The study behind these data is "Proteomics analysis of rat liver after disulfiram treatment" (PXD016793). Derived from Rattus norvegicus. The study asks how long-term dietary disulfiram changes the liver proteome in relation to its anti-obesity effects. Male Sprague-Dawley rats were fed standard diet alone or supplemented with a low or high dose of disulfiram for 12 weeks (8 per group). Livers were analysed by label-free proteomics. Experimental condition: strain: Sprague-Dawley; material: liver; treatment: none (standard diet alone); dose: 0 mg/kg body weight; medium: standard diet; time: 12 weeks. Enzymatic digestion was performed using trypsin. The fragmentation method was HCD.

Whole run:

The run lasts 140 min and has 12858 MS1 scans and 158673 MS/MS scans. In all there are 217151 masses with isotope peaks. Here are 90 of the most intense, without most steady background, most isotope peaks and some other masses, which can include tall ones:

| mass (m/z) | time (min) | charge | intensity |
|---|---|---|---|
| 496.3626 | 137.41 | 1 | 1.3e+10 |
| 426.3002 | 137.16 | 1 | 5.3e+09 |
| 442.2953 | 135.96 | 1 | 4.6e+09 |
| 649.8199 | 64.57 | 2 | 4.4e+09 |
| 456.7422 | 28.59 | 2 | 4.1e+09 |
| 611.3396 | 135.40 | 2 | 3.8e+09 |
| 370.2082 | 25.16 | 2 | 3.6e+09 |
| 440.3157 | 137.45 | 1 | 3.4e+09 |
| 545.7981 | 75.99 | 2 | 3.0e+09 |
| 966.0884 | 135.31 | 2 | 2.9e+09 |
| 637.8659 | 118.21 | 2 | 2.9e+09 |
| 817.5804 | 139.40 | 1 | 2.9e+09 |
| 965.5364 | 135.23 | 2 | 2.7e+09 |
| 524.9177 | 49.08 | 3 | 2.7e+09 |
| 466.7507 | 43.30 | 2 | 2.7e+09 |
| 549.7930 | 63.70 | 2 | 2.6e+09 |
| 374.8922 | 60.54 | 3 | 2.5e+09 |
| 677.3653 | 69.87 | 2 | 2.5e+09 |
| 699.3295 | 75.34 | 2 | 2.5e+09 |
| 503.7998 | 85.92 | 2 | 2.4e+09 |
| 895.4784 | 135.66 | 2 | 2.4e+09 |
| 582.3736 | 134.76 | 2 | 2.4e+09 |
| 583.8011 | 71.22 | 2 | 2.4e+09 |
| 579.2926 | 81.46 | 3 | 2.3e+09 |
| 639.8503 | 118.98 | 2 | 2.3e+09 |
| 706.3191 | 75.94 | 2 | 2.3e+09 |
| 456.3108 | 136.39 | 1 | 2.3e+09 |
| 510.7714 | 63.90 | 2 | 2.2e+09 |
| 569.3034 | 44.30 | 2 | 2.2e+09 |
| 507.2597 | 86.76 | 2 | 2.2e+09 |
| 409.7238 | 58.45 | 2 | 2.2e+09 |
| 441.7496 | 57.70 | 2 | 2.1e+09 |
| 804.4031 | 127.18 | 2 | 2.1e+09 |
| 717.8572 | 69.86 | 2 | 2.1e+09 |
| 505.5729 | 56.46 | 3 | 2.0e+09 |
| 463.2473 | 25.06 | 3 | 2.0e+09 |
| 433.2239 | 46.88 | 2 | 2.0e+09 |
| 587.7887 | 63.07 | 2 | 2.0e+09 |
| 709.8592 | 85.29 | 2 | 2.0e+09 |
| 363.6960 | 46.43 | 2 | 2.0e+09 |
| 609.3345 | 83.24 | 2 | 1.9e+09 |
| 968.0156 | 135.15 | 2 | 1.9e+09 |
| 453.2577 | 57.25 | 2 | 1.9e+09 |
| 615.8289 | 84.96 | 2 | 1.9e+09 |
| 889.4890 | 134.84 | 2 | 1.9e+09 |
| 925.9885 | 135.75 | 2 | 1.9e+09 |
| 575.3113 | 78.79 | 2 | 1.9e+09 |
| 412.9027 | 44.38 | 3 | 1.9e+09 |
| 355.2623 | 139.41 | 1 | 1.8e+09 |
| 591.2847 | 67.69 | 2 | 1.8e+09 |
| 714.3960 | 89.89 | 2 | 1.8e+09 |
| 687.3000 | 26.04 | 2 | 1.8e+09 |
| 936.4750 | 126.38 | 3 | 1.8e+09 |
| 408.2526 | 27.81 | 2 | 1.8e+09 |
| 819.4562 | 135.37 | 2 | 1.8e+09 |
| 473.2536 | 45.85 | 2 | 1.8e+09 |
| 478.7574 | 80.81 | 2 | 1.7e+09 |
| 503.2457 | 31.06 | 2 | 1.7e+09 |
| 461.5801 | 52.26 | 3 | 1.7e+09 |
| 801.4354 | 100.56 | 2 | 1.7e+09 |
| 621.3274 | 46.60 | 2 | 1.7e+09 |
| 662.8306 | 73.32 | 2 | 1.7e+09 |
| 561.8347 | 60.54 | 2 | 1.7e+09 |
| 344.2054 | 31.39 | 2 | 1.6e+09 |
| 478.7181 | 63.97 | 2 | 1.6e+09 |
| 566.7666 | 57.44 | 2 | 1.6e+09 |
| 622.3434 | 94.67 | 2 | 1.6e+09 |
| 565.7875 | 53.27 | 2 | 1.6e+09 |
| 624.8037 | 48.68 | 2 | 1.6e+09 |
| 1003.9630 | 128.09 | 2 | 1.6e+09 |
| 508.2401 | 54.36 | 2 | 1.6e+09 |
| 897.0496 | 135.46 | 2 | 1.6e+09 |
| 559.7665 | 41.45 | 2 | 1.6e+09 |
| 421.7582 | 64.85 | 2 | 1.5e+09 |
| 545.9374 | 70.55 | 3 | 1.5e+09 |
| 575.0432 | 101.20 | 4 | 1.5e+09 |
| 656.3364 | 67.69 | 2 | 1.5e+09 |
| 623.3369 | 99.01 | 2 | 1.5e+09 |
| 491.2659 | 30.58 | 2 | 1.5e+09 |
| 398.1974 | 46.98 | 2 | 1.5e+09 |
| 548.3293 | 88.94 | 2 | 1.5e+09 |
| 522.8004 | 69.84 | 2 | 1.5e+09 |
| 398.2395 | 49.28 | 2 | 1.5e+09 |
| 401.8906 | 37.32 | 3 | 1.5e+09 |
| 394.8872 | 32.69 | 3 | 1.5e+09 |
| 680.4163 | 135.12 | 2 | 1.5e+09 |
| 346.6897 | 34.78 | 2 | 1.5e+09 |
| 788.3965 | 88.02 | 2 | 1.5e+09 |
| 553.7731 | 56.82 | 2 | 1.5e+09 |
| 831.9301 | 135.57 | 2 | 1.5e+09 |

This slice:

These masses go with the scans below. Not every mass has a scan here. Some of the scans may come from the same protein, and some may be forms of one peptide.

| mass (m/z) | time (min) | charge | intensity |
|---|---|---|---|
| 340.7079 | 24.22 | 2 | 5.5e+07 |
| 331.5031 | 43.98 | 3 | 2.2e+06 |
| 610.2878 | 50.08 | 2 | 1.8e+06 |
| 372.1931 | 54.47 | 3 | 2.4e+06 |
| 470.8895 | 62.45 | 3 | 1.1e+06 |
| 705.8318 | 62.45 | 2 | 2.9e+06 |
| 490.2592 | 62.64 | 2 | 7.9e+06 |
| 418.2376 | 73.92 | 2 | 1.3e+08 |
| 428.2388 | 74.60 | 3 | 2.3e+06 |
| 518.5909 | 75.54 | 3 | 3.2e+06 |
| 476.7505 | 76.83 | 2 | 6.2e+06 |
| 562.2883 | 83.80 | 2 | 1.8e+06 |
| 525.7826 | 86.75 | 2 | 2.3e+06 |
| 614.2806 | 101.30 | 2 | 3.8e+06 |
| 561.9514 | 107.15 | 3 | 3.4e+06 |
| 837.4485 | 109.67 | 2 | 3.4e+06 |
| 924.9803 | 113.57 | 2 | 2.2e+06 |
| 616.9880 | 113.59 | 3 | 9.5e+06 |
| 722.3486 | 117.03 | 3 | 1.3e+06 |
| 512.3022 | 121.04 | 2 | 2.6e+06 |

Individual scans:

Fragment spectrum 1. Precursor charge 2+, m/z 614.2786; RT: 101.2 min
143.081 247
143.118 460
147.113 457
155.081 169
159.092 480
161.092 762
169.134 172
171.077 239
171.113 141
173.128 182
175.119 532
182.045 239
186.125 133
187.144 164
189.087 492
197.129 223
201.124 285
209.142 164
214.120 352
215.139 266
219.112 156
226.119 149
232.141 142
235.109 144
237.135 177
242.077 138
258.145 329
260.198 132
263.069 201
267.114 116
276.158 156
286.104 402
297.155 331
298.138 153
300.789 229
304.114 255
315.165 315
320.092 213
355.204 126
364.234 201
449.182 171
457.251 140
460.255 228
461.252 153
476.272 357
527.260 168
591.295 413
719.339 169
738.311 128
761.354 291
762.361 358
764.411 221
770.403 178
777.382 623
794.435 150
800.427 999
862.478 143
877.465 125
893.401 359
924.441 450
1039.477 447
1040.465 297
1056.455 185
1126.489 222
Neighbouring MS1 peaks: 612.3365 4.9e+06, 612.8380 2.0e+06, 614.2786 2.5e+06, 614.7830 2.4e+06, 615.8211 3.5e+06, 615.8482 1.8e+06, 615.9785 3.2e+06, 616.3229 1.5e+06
What it could be:
  TSDFWDSLEK (prob. 0.99)
Assigned peaks: 161.09 a2, 777.38 y6, 189.09 b2, 159.09 imm. W, 147.11 y1, 924.44 y7, 1039.48 y8, 591.30 y5, 286.10 b3-H2O, 476.27 y4, 258.15 y2-H2O, 304.11 b3, 171.08 b2-H2O, 1126.49 y9, 449.18 int DFW, 276.16 y2

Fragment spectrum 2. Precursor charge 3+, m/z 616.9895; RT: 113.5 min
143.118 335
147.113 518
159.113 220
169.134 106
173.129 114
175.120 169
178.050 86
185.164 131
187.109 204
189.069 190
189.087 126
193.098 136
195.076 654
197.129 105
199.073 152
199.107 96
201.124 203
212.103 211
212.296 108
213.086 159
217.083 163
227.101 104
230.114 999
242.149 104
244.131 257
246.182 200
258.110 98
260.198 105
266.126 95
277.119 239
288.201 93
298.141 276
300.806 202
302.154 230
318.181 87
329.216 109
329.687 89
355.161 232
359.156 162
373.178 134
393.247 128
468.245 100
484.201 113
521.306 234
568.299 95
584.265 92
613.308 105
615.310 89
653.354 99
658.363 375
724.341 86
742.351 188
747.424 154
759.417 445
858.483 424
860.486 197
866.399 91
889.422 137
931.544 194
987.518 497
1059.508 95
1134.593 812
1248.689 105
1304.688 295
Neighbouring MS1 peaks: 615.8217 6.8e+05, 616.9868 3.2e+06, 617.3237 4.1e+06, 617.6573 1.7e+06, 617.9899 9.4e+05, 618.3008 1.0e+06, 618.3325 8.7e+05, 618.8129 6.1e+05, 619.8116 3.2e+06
What it could be:
  TQESVGIFEVTHQFVK (prob. 0.99)
Assigned peaks: 230.11 b2, 1134.59 y9, 147.11 y1, 987.52 y8, 759.42 y6, 858.48 y7, 658.36 y5, 1304.69 y11, 244.13 int SVG, 277.12 int FE, 521.31 y4, 159.11 int SV-CO, 212.10 b2-H2O, 187.11 int SV, 201.12 int VT, 246.18 y2, 217.08 int ES, 359.16 b3, 213.09 b2-NH3, 199.07 int ES-H2O, 393.25 y3, 189.09 int ES-CO, 173.13 int VT-CO, 197.13 y3++, 258.11 int QE, 266.13 int HQ, 584.27 b6-H2O, 329.69 y5++, 318.18 int GIF

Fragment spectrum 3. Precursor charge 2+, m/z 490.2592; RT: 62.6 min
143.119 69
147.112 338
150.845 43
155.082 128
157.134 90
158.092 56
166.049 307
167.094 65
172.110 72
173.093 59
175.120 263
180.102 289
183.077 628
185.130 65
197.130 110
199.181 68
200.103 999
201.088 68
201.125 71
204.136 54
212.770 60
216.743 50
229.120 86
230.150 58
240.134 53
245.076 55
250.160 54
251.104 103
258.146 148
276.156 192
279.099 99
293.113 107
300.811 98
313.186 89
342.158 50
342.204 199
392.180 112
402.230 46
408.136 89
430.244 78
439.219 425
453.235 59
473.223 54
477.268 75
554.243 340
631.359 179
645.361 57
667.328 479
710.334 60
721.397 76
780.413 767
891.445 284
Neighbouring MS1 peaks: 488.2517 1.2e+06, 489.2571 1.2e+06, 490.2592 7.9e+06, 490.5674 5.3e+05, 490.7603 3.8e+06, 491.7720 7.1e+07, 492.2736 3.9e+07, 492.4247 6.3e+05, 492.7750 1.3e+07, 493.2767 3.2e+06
What it could be:
  AQLLDYEK (prob. 0.99)
Assigned peaks: 200.10 b2, 780.41 y6, 183.08 b2-NH3, 667.33 y5, 439.22 y3, 554.24 y4, 147.11 y1, 891.45 y7-NH3, 342.20 int LLD, 276.16 y2, 258.15 y2-H2O, 392.18 int LDY, 293.11 int YE, 251.10 int DY-CO, 279.10 int DY, 313.19 b3, 172.11 a2

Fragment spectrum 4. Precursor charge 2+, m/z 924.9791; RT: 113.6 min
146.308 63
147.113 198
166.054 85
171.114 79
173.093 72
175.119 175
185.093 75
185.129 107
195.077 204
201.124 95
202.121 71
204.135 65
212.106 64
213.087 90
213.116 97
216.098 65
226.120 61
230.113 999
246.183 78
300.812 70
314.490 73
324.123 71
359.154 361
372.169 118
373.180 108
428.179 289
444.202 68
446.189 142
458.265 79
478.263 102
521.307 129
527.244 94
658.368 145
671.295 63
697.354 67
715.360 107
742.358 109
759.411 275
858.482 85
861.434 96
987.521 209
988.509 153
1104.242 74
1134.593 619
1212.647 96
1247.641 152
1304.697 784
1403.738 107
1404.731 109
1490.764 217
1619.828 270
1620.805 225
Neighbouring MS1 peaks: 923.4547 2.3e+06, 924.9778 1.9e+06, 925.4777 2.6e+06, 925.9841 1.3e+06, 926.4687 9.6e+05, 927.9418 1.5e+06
The same neutral mass as scan 2, at another charge and at about the same time. Shared peaks include scan 2's y2, y4, y5, y6, y7, y8, y9 and y11.
What it could be:
  TQESVGIFEVTHQFVK (prob. 0.99)
Assigned peaks: 230.11 b2, 1304.70 y11, 1134.59 y9, 359.15 b3, 428.18 b4-H2O, 759.41 y6, 1619.83 y14, 987.52 y8, 147.11 y1, 658.37 y5, 446.19 b4, 521.31 y4, 715.36 b7, 201.12 int VT, 527.24 b5-H2O, 213.09 b2-NH3, 858.48 y7, 171.11 int GI, 246.18 y2, 202.12 a2, 697.35 b7-H2O, 212.11 b2-H2O

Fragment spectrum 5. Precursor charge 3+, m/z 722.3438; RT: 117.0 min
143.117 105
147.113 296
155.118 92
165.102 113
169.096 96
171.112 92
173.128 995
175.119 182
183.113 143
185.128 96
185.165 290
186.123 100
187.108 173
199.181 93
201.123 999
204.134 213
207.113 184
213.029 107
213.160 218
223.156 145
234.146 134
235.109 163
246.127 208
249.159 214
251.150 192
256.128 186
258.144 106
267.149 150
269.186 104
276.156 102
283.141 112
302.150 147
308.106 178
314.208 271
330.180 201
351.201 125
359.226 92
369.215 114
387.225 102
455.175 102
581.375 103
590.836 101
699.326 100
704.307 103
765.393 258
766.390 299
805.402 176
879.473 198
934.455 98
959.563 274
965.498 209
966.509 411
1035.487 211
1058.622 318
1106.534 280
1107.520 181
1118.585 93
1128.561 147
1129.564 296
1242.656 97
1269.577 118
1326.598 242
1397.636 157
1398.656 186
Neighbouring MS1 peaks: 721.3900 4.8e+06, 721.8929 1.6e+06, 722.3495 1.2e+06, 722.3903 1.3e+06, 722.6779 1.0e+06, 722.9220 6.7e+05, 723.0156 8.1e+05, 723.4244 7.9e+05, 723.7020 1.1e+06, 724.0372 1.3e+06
What it could be:
  LSFFC[+57.0215]LAGYATESGKQEEK (prob. 0.99)
Assigned peaks: 201.12 b2, 173.13 a2, 147.11 y1, 1106.53 y10, 1326.60 y12, 1035.49 y9, 330.18 b3-H2O, 805.40 y7, 1397.64 y13, 183.11 b2-H2O, 1269.58 y11, 258.14 y2-H2O, 455.18 int FFC[+57.0215], 276.16 y2, 699.33 y13++, 934.46 y8

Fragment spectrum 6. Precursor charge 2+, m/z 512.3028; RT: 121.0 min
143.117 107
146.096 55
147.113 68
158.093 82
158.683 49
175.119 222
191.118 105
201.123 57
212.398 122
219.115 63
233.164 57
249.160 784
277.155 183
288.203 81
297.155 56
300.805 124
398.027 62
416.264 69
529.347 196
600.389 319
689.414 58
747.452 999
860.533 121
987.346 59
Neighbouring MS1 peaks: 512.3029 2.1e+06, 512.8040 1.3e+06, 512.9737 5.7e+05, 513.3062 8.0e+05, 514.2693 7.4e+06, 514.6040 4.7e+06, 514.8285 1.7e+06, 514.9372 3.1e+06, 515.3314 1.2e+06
What it could be:
  YLFALQLR (prob. 0.99)
Assigned peaks: 747.45 y6, 249.16 a2, 600.39 y5, 175.12 y1, 529.35 y4, 277.16 b2, 860.53 y7, 191.12 int FA-CO, 158.09 y1-NH3, 288.20 y2, 416.26 y3, 219.12 int FA

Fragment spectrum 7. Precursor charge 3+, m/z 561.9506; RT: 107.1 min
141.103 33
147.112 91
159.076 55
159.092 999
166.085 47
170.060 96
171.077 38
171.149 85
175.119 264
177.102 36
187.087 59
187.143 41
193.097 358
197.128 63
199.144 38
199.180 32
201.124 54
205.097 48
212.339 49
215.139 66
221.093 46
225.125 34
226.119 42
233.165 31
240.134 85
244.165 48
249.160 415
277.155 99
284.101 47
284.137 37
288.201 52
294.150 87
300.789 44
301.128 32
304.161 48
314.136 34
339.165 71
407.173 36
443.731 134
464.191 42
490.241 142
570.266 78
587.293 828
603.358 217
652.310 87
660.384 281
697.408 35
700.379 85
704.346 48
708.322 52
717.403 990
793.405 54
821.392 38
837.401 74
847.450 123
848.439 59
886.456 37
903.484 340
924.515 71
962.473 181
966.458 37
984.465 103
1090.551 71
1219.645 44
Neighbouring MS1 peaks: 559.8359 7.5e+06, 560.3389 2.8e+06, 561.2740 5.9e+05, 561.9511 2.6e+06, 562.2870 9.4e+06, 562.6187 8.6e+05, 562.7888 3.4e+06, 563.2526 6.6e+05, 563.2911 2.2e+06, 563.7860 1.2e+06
What it could be:
  YLTSEKDFLPWER (prob. 0.99)
Assigned peaks: 159.09 imm. W, 587.29 y4, 249.16 a2, 175.12 y1, 962.47 y7, 490.24 y3, 847.45 y6, 984.47 b8, 277.16 b2, 294.15 y4++, 700.38 y5, 570.27 y4-NH3, 837.40 b7, 215.14 int LT, 197.13 int LT-H2O, 704.35 y11++, 304.16 y2, 187.14 int LT-CO, 284.14 int PW, 966.46 b8-H2O
Probable co-eluting peptide: GYWGGPAFLR, charge 2, m/z 562.29; its peaks: 221.09 b2, 288.20 y2, 407.17 b3, 464.19 b4, 603.36 y5, 660.38 y6, 717.40 y7, 903.48 y8

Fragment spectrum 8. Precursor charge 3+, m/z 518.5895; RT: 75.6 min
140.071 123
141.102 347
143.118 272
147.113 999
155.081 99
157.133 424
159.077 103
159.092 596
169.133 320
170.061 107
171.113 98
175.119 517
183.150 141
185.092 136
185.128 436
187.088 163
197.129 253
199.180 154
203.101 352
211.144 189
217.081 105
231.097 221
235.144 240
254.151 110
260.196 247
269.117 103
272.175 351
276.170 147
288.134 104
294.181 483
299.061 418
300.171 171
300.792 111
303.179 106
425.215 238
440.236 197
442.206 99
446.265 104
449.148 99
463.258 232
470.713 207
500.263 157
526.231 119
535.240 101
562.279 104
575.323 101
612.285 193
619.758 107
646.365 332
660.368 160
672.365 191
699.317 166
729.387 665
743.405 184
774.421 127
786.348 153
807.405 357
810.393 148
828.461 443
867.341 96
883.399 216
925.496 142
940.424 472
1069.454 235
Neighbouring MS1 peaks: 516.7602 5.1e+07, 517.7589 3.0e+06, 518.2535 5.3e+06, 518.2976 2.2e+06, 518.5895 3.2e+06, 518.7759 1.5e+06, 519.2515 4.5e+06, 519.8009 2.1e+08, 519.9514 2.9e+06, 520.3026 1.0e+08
What it could be:
  LALWEGPSSGDHQR at M+1 (prob. 0.99)
Assigned peaks: 159.09 imm. W, 175.12 y1, 940.42 y9, 185.13 b2, 157.13 a2, 1069.45 y10, 883.40 y8, 470.71 y9++, 440.24 y3, 612.29 y5, 699.32 y6, 786.35 y7, 526.23 y10-H2O++, 619.76 y11-NH3++, 303.18 y2, 535.24 y10++, 442.21 y8++

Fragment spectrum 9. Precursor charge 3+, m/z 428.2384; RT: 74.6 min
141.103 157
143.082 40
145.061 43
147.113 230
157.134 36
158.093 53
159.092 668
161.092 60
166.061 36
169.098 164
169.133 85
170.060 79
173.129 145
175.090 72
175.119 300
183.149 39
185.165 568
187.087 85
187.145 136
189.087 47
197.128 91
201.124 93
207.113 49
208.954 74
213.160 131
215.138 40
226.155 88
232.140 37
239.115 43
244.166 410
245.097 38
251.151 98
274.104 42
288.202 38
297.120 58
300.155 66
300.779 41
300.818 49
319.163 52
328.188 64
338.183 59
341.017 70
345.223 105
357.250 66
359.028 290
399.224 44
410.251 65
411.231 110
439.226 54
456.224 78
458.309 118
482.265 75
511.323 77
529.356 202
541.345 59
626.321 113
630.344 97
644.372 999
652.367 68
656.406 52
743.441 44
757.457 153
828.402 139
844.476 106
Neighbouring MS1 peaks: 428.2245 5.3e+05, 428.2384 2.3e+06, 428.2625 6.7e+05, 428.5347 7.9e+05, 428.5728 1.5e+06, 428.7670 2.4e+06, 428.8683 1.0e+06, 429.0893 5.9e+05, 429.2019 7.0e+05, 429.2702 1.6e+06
What it could be:
  TSLHTLTGDLPK (prob. 0.99)
Assigned peaks: 244.17 y2, 147.11 y1, 844.48 y8, 630.34 y6, 226.16 y2-H2O, 482.27 y9-H2O++, 357.25 y3, 161.09 a2, 439.23 b4, 189.09 b2
Probable co-eluting peptide: VLDALVAR, charge 2, m/z 428.77; its peaks: 175.12 y1, 213.16 b2, 328.19 b3, 345.22 y3, 399.22 b4, 458.31 y4, 644.37 y6, 757.46 y7

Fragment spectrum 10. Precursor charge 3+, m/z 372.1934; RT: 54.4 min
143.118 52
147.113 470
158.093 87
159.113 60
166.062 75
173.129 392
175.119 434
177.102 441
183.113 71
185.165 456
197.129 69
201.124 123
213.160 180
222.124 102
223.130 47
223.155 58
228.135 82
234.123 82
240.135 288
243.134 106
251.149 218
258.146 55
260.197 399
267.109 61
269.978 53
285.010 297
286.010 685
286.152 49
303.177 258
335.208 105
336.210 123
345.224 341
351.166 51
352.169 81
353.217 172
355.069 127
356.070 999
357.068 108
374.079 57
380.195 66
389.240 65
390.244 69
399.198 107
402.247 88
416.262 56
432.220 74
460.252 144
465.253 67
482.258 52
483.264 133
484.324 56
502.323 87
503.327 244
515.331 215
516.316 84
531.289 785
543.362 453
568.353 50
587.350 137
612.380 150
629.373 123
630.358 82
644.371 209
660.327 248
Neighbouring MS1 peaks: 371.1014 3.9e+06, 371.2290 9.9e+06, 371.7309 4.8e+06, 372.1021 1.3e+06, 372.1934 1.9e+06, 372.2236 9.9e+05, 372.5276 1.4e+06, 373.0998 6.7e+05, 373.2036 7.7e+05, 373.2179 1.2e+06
What it could be:
  GFLHEVEQR (prob. 0.99)
Assigned peaks: 531.29 y4, 177.10 a2, 175.12 y1, 303.18 y2, 660.33 y5, 399.20 y6++, 158.09 y1-NH3, 432.22 y3, 380.20 int LHE, 286.15 y2-NH3

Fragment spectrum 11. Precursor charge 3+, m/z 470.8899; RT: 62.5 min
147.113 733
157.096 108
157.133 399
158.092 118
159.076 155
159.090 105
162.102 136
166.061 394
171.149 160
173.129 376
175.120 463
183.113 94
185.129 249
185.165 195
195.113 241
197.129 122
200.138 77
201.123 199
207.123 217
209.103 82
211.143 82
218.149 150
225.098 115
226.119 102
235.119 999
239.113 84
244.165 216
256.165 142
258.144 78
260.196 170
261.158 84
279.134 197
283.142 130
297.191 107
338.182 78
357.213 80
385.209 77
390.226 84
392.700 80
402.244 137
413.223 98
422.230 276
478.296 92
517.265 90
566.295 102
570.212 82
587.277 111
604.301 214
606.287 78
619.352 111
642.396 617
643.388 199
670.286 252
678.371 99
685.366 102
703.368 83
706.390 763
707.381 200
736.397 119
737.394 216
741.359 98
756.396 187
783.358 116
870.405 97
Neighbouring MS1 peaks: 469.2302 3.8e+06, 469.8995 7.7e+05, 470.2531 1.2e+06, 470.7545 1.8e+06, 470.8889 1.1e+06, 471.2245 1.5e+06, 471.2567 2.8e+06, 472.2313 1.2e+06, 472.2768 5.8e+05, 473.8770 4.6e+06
What it could be:
  HTSEDEAYFIAK (prob. 0.90)
Assigned peaks: 147.11 y1, 201.12 y2-NH3, 218.15 y2, 478.30 y4, 239.11 b2, 570.21 b5, 200.14 y2-H2O

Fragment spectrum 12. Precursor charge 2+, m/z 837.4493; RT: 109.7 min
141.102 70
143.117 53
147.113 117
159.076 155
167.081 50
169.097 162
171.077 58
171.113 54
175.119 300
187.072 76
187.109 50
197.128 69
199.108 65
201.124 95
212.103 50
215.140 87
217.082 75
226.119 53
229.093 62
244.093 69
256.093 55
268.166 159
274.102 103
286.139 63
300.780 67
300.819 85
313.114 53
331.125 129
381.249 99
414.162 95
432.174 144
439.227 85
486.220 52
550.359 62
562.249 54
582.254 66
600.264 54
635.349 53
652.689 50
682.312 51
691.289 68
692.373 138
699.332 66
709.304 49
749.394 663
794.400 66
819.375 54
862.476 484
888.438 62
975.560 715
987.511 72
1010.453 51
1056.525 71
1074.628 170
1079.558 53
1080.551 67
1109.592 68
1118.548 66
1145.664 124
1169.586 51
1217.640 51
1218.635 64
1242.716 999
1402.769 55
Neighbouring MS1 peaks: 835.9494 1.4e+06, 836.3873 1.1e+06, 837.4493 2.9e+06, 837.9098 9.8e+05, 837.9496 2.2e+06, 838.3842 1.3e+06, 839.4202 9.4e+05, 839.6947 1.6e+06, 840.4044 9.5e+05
What it could be:
  SAGDTPAVLLGGPVYTR (prob. 0.99)
Assigned peaks: 1242.72 y12, 975.56 y9, 749.39 y7, 862.48 y8, 175.12 y1, 1074.63 y10, 169.10 int PA, 268.17 int PAV, 159.08 b2, 432.17 b5, 692.37 y6, 331.13 b4, 1145.66 y11, 274.10 int GDT, 381.25 int PAVL, 414.16 b5-H2O, 439.23 y3, 217.08 int DT, 141.10 int PA-CO, 244.09 int AGD, 197.13 int PV, 699.33 b8, 582.25 b7-H2O, 794.40 b9-H2O, 199.11 int TP, 1218.64 b14-H2O isotope, 256.09 int GDT-H2O, 600.26 b7, 171.11 int AV, 635.35 y5, 143.12 int AV-CO, 313.11 b4-H2O, 1217.64 b14-H2O, 212.10 int GGP

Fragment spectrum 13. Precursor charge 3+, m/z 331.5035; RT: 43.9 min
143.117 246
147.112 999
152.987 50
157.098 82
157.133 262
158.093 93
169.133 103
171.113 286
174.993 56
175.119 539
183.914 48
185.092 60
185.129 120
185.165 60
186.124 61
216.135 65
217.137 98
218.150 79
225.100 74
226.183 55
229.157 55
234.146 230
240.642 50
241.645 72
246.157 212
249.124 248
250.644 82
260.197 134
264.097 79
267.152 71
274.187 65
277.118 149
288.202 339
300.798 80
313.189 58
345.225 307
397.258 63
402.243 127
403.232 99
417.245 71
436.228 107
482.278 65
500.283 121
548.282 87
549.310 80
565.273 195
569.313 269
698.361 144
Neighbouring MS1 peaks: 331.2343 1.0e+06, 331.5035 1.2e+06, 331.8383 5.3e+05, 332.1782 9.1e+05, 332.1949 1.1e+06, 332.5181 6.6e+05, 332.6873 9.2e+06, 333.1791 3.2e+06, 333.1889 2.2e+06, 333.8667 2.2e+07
What it could be:
  FFESHVAR (prob. 0.99)
Assigned peaks: 175.12 y1, 345.23 y3, 569.31 y5, 246.16 y2, 698.36 y6, 158.09 y1-NH3, 241.65 y4++, 267.15 a2, 482.28 y4

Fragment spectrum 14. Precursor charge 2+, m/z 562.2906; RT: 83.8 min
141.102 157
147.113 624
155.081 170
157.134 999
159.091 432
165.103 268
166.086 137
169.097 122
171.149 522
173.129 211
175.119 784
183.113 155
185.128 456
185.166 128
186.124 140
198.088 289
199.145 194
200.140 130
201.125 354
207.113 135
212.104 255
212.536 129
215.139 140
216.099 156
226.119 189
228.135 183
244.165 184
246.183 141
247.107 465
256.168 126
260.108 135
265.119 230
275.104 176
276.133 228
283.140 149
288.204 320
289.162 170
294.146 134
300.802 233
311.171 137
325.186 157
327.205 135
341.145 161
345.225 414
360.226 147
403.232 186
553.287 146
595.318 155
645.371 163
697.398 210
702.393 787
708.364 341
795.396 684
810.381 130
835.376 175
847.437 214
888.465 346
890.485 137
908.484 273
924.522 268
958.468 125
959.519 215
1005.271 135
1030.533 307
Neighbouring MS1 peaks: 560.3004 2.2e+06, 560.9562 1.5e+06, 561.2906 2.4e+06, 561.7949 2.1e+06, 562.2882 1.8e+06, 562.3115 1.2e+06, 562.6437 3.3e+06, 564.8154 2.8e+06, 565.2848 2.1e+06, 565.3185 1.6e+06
What it could be:
  QSISFTDGLR (prob. 0.99)
Assigned peaks: 175.12 y1, 795.40 y7, 345.23 y3, 708.36 y6, 288.20 y2, 198.09 b2-H2O, 908.48 y8, 216.10 b2, 553.29 precursor-H2O++, 890.49 y8-H2O, 311.17 b3-H2O

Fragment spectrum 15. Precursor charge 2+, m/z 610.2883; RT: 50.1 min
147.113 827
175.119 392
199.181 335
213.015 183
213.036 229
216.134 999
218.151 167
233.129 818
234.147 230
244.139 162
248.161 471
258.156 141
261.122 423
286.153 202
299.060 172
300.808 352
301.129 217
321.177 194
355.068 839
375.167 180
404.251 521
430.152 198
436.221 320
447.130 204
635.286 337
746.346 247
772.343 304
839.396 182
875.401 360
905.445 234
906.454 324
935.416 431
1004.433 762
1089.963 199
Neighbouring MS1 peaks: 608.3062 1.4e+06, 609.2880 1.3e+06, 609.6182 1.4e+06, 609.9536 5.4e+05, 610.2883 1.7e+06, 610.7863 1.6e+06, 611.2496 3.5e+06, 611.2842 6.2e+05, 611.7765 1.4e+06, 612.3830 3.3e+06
What it could be:
  SKEEFYSMAK (prob. 0.99)
Assigned peaks: 216.13 b2, 147.11 y1, 1004.43 y8, 875.40 y7, 436.22 y4, 746.35 y6, 218.15 y2

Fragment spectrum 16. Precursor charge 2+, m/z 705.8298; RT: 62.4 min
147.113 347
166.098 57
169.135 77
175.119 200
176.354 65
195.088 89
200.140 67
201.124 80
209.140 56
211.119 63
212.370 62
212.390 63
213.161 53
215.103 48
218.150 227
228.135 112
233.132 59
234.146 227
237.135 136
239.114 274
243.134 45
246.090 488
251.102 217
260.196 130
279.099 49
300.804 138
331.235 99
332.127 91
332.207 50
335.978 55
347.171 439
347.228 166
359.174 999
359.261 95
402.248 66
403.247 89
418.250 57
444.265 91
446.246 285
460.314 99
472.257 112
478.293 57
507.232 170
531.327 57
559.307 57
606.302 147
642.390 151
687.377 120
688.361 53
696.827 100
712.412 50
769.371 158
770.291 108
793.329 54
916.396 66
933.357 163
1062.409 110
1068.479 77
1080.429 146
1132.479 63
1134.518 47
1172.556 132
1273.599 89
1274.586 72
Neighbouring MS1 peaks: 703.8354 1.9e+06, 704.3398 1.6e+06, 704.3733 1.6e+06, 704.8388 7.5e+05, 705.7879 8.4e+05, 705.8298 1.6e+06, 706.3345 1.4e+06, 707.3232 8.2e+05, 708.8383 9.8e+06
The same neutral mass as scan 11, in a different charge state and at about the same time. The peaks in common include scan 11's b2, y1 and y2.
What it could be:
  HTSEDEAYFIAK (prob. 0.99)
Assigned peaks: 147.11 y1, 239.11 b2, 218.15 y2, 933.36 b8, 1080.43 b9, 1172.56 y10, 1062.41 b9-H2O, 770.29 b7, 696.83 precursor-H2O++, 331.24 y3, 1273.60 y11, 201.12 y2-NH3, 1068.48 y9-NH3, 200.14 y2-H2O, 211.12 a2, 712.41 y6

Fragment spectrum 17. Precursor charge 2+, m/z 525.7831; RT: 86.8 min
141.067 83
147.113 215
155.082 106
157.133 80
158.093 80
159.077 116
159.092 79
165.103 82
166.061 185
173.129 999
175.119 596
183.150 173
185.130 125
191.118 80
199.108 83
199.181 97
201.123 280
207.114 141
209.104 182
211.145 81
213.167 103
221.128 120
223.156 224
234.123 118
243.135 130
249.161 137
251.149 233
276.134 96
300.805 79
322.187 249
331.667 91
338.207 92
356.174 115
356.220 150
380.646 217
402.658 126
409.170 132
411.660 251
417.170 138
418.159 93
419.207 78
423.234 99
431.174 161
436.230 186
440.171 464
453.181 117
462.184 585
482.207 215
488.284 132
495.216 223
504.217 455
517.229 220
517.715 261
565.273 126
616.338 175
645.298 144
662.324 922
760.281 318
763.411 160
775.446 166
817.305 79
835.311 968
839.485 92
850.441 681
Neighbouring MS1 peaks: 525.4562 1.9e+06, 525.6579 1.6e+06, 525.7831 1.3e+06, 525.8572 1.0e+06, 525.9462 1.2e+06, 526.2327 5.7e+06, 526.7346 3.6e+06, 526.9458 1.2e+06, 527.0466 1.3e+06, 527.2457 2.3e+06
What it could be:
  SLSFQEALR (prob. 0.99)
Assigned peaks: 173.13 a2, 850.44 y7, 175.12 y1, 201.12 b2, 616.34 y5, 763.41 y6, 488.28 y4, 158.09 y1-NH3

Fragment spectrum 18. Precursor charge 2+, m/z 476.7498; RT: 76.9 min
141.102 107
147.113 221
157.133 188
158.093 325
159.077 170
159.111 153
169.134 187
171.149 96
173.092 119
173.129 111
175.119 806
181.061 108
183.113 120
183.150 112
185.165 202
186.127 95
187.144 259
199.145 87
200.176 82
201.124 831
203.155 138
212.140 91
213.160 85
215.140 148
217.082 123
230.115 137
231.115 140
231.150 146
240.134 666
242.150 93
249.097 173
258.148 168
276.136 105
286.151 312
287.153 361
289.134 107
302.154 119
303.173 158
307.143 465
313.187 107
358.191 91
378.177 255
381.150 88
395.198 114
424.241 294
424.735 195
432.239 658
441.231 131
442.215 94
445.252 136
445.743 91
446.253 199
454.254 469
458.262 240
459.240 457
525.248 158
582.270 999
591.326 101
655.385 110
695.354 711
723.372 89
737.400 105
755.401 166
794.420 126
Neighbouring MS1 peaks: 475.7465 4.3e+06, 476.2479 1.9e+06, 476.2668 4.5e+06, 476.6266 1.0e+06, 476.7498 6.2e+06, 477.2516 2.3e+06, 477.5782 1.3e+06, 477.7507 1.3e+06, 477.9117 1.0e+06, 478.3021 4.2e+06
What it could be:
  ASVLGFAC[+57.0215]K (prob. 0.99)
Assigned peaks: 582.27 y5, 695.35 y6, 240.13 b3-H2O, 307.14 y2, 378.18 y3, 147.11 y1, 159.08 b2, 258.15 b3, 525.25 y4, 441.23 y8++, 794.42 y7, 289.13 y2-H2O, 276.14 int GFA

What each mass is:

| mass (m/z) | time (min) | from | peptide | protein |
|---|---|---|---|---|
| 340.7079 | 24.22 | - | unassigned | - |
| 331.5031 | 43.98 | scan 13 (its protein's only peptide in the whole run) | FFESHVAR | Cxcl12 (rests on one peptide) |
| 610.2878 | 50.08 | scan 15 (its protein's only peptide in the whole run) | SKEEFYSMAK | Villin-like (Predicted), isoform CRA_b (A6I3U7) (rests on one peptide) |
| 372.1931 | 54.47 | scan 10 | GFLHEVEQR | Farp2 |
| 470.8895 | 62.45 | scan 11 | HTSEDEAYFIAK | Farp2 |
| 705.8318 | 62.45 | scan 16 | HTSEDEAYFIAK | Farp2 |
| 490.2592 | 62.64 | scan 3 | AQLLDYEK | Enpep |
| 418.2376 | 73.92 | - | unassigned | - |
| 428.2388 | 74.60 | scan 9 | TSLHTLTGDLPK | Farp2 |
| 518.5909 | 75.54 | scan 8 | LALWEGPSSGDHQR at M+1 | Farp2 |
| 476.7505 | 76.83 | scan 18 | ASVLGFAC[+57.0215]K | Enpep |
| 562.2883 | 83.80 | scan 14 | QSISFTDGLR | Farp2 |
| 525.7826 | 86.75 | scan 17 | SLSFQEALR | F13b |
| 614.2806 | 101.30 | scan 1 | TSDFWDSLEK | Enpep |
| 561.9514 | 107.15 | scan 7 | YLTSEKDFLPWER | Enpep |
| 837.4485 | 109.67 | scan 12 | SAGDTPAVLLGGPVYTR | Farp2 |
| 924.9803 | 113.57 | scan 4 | TQESVGIFEVTHQFVK | Czib |
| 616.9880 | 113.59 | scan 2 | TQESVGIFEVTHQFVK | Czib |
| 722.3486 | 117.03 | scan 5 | LSFFC[+57.0215]LAGYATESGKQEEK | F13b |
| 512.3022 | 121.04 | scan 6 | YLFALQLR | Farp2 |

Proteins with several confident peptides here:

- Scans 1, 3, 7 and 18: 4 peptides of Glutamyl aminopeptidase (Enpep, P50123). These scans cover residues 508-517, 659-666, 673-685 and 737-745 of its 945 residues.
- Scans 5 and 17: 2 peptides of Coagulation factor XIII B chain (F13b, B1H260). These scans cover residues 55-73 and 652-660 of its 661 residues.
- Scans 6, 8, 9, 10, 11, 12, 14 and 16: 7 peptides of FERM, ARHGEF and pleckstrin domain-containing protein 2 (Farp2, D3ZFK8). These scans cover residues 138-145, 374-395, 532-543, 594-616 and 854-870 of its 1060 residues.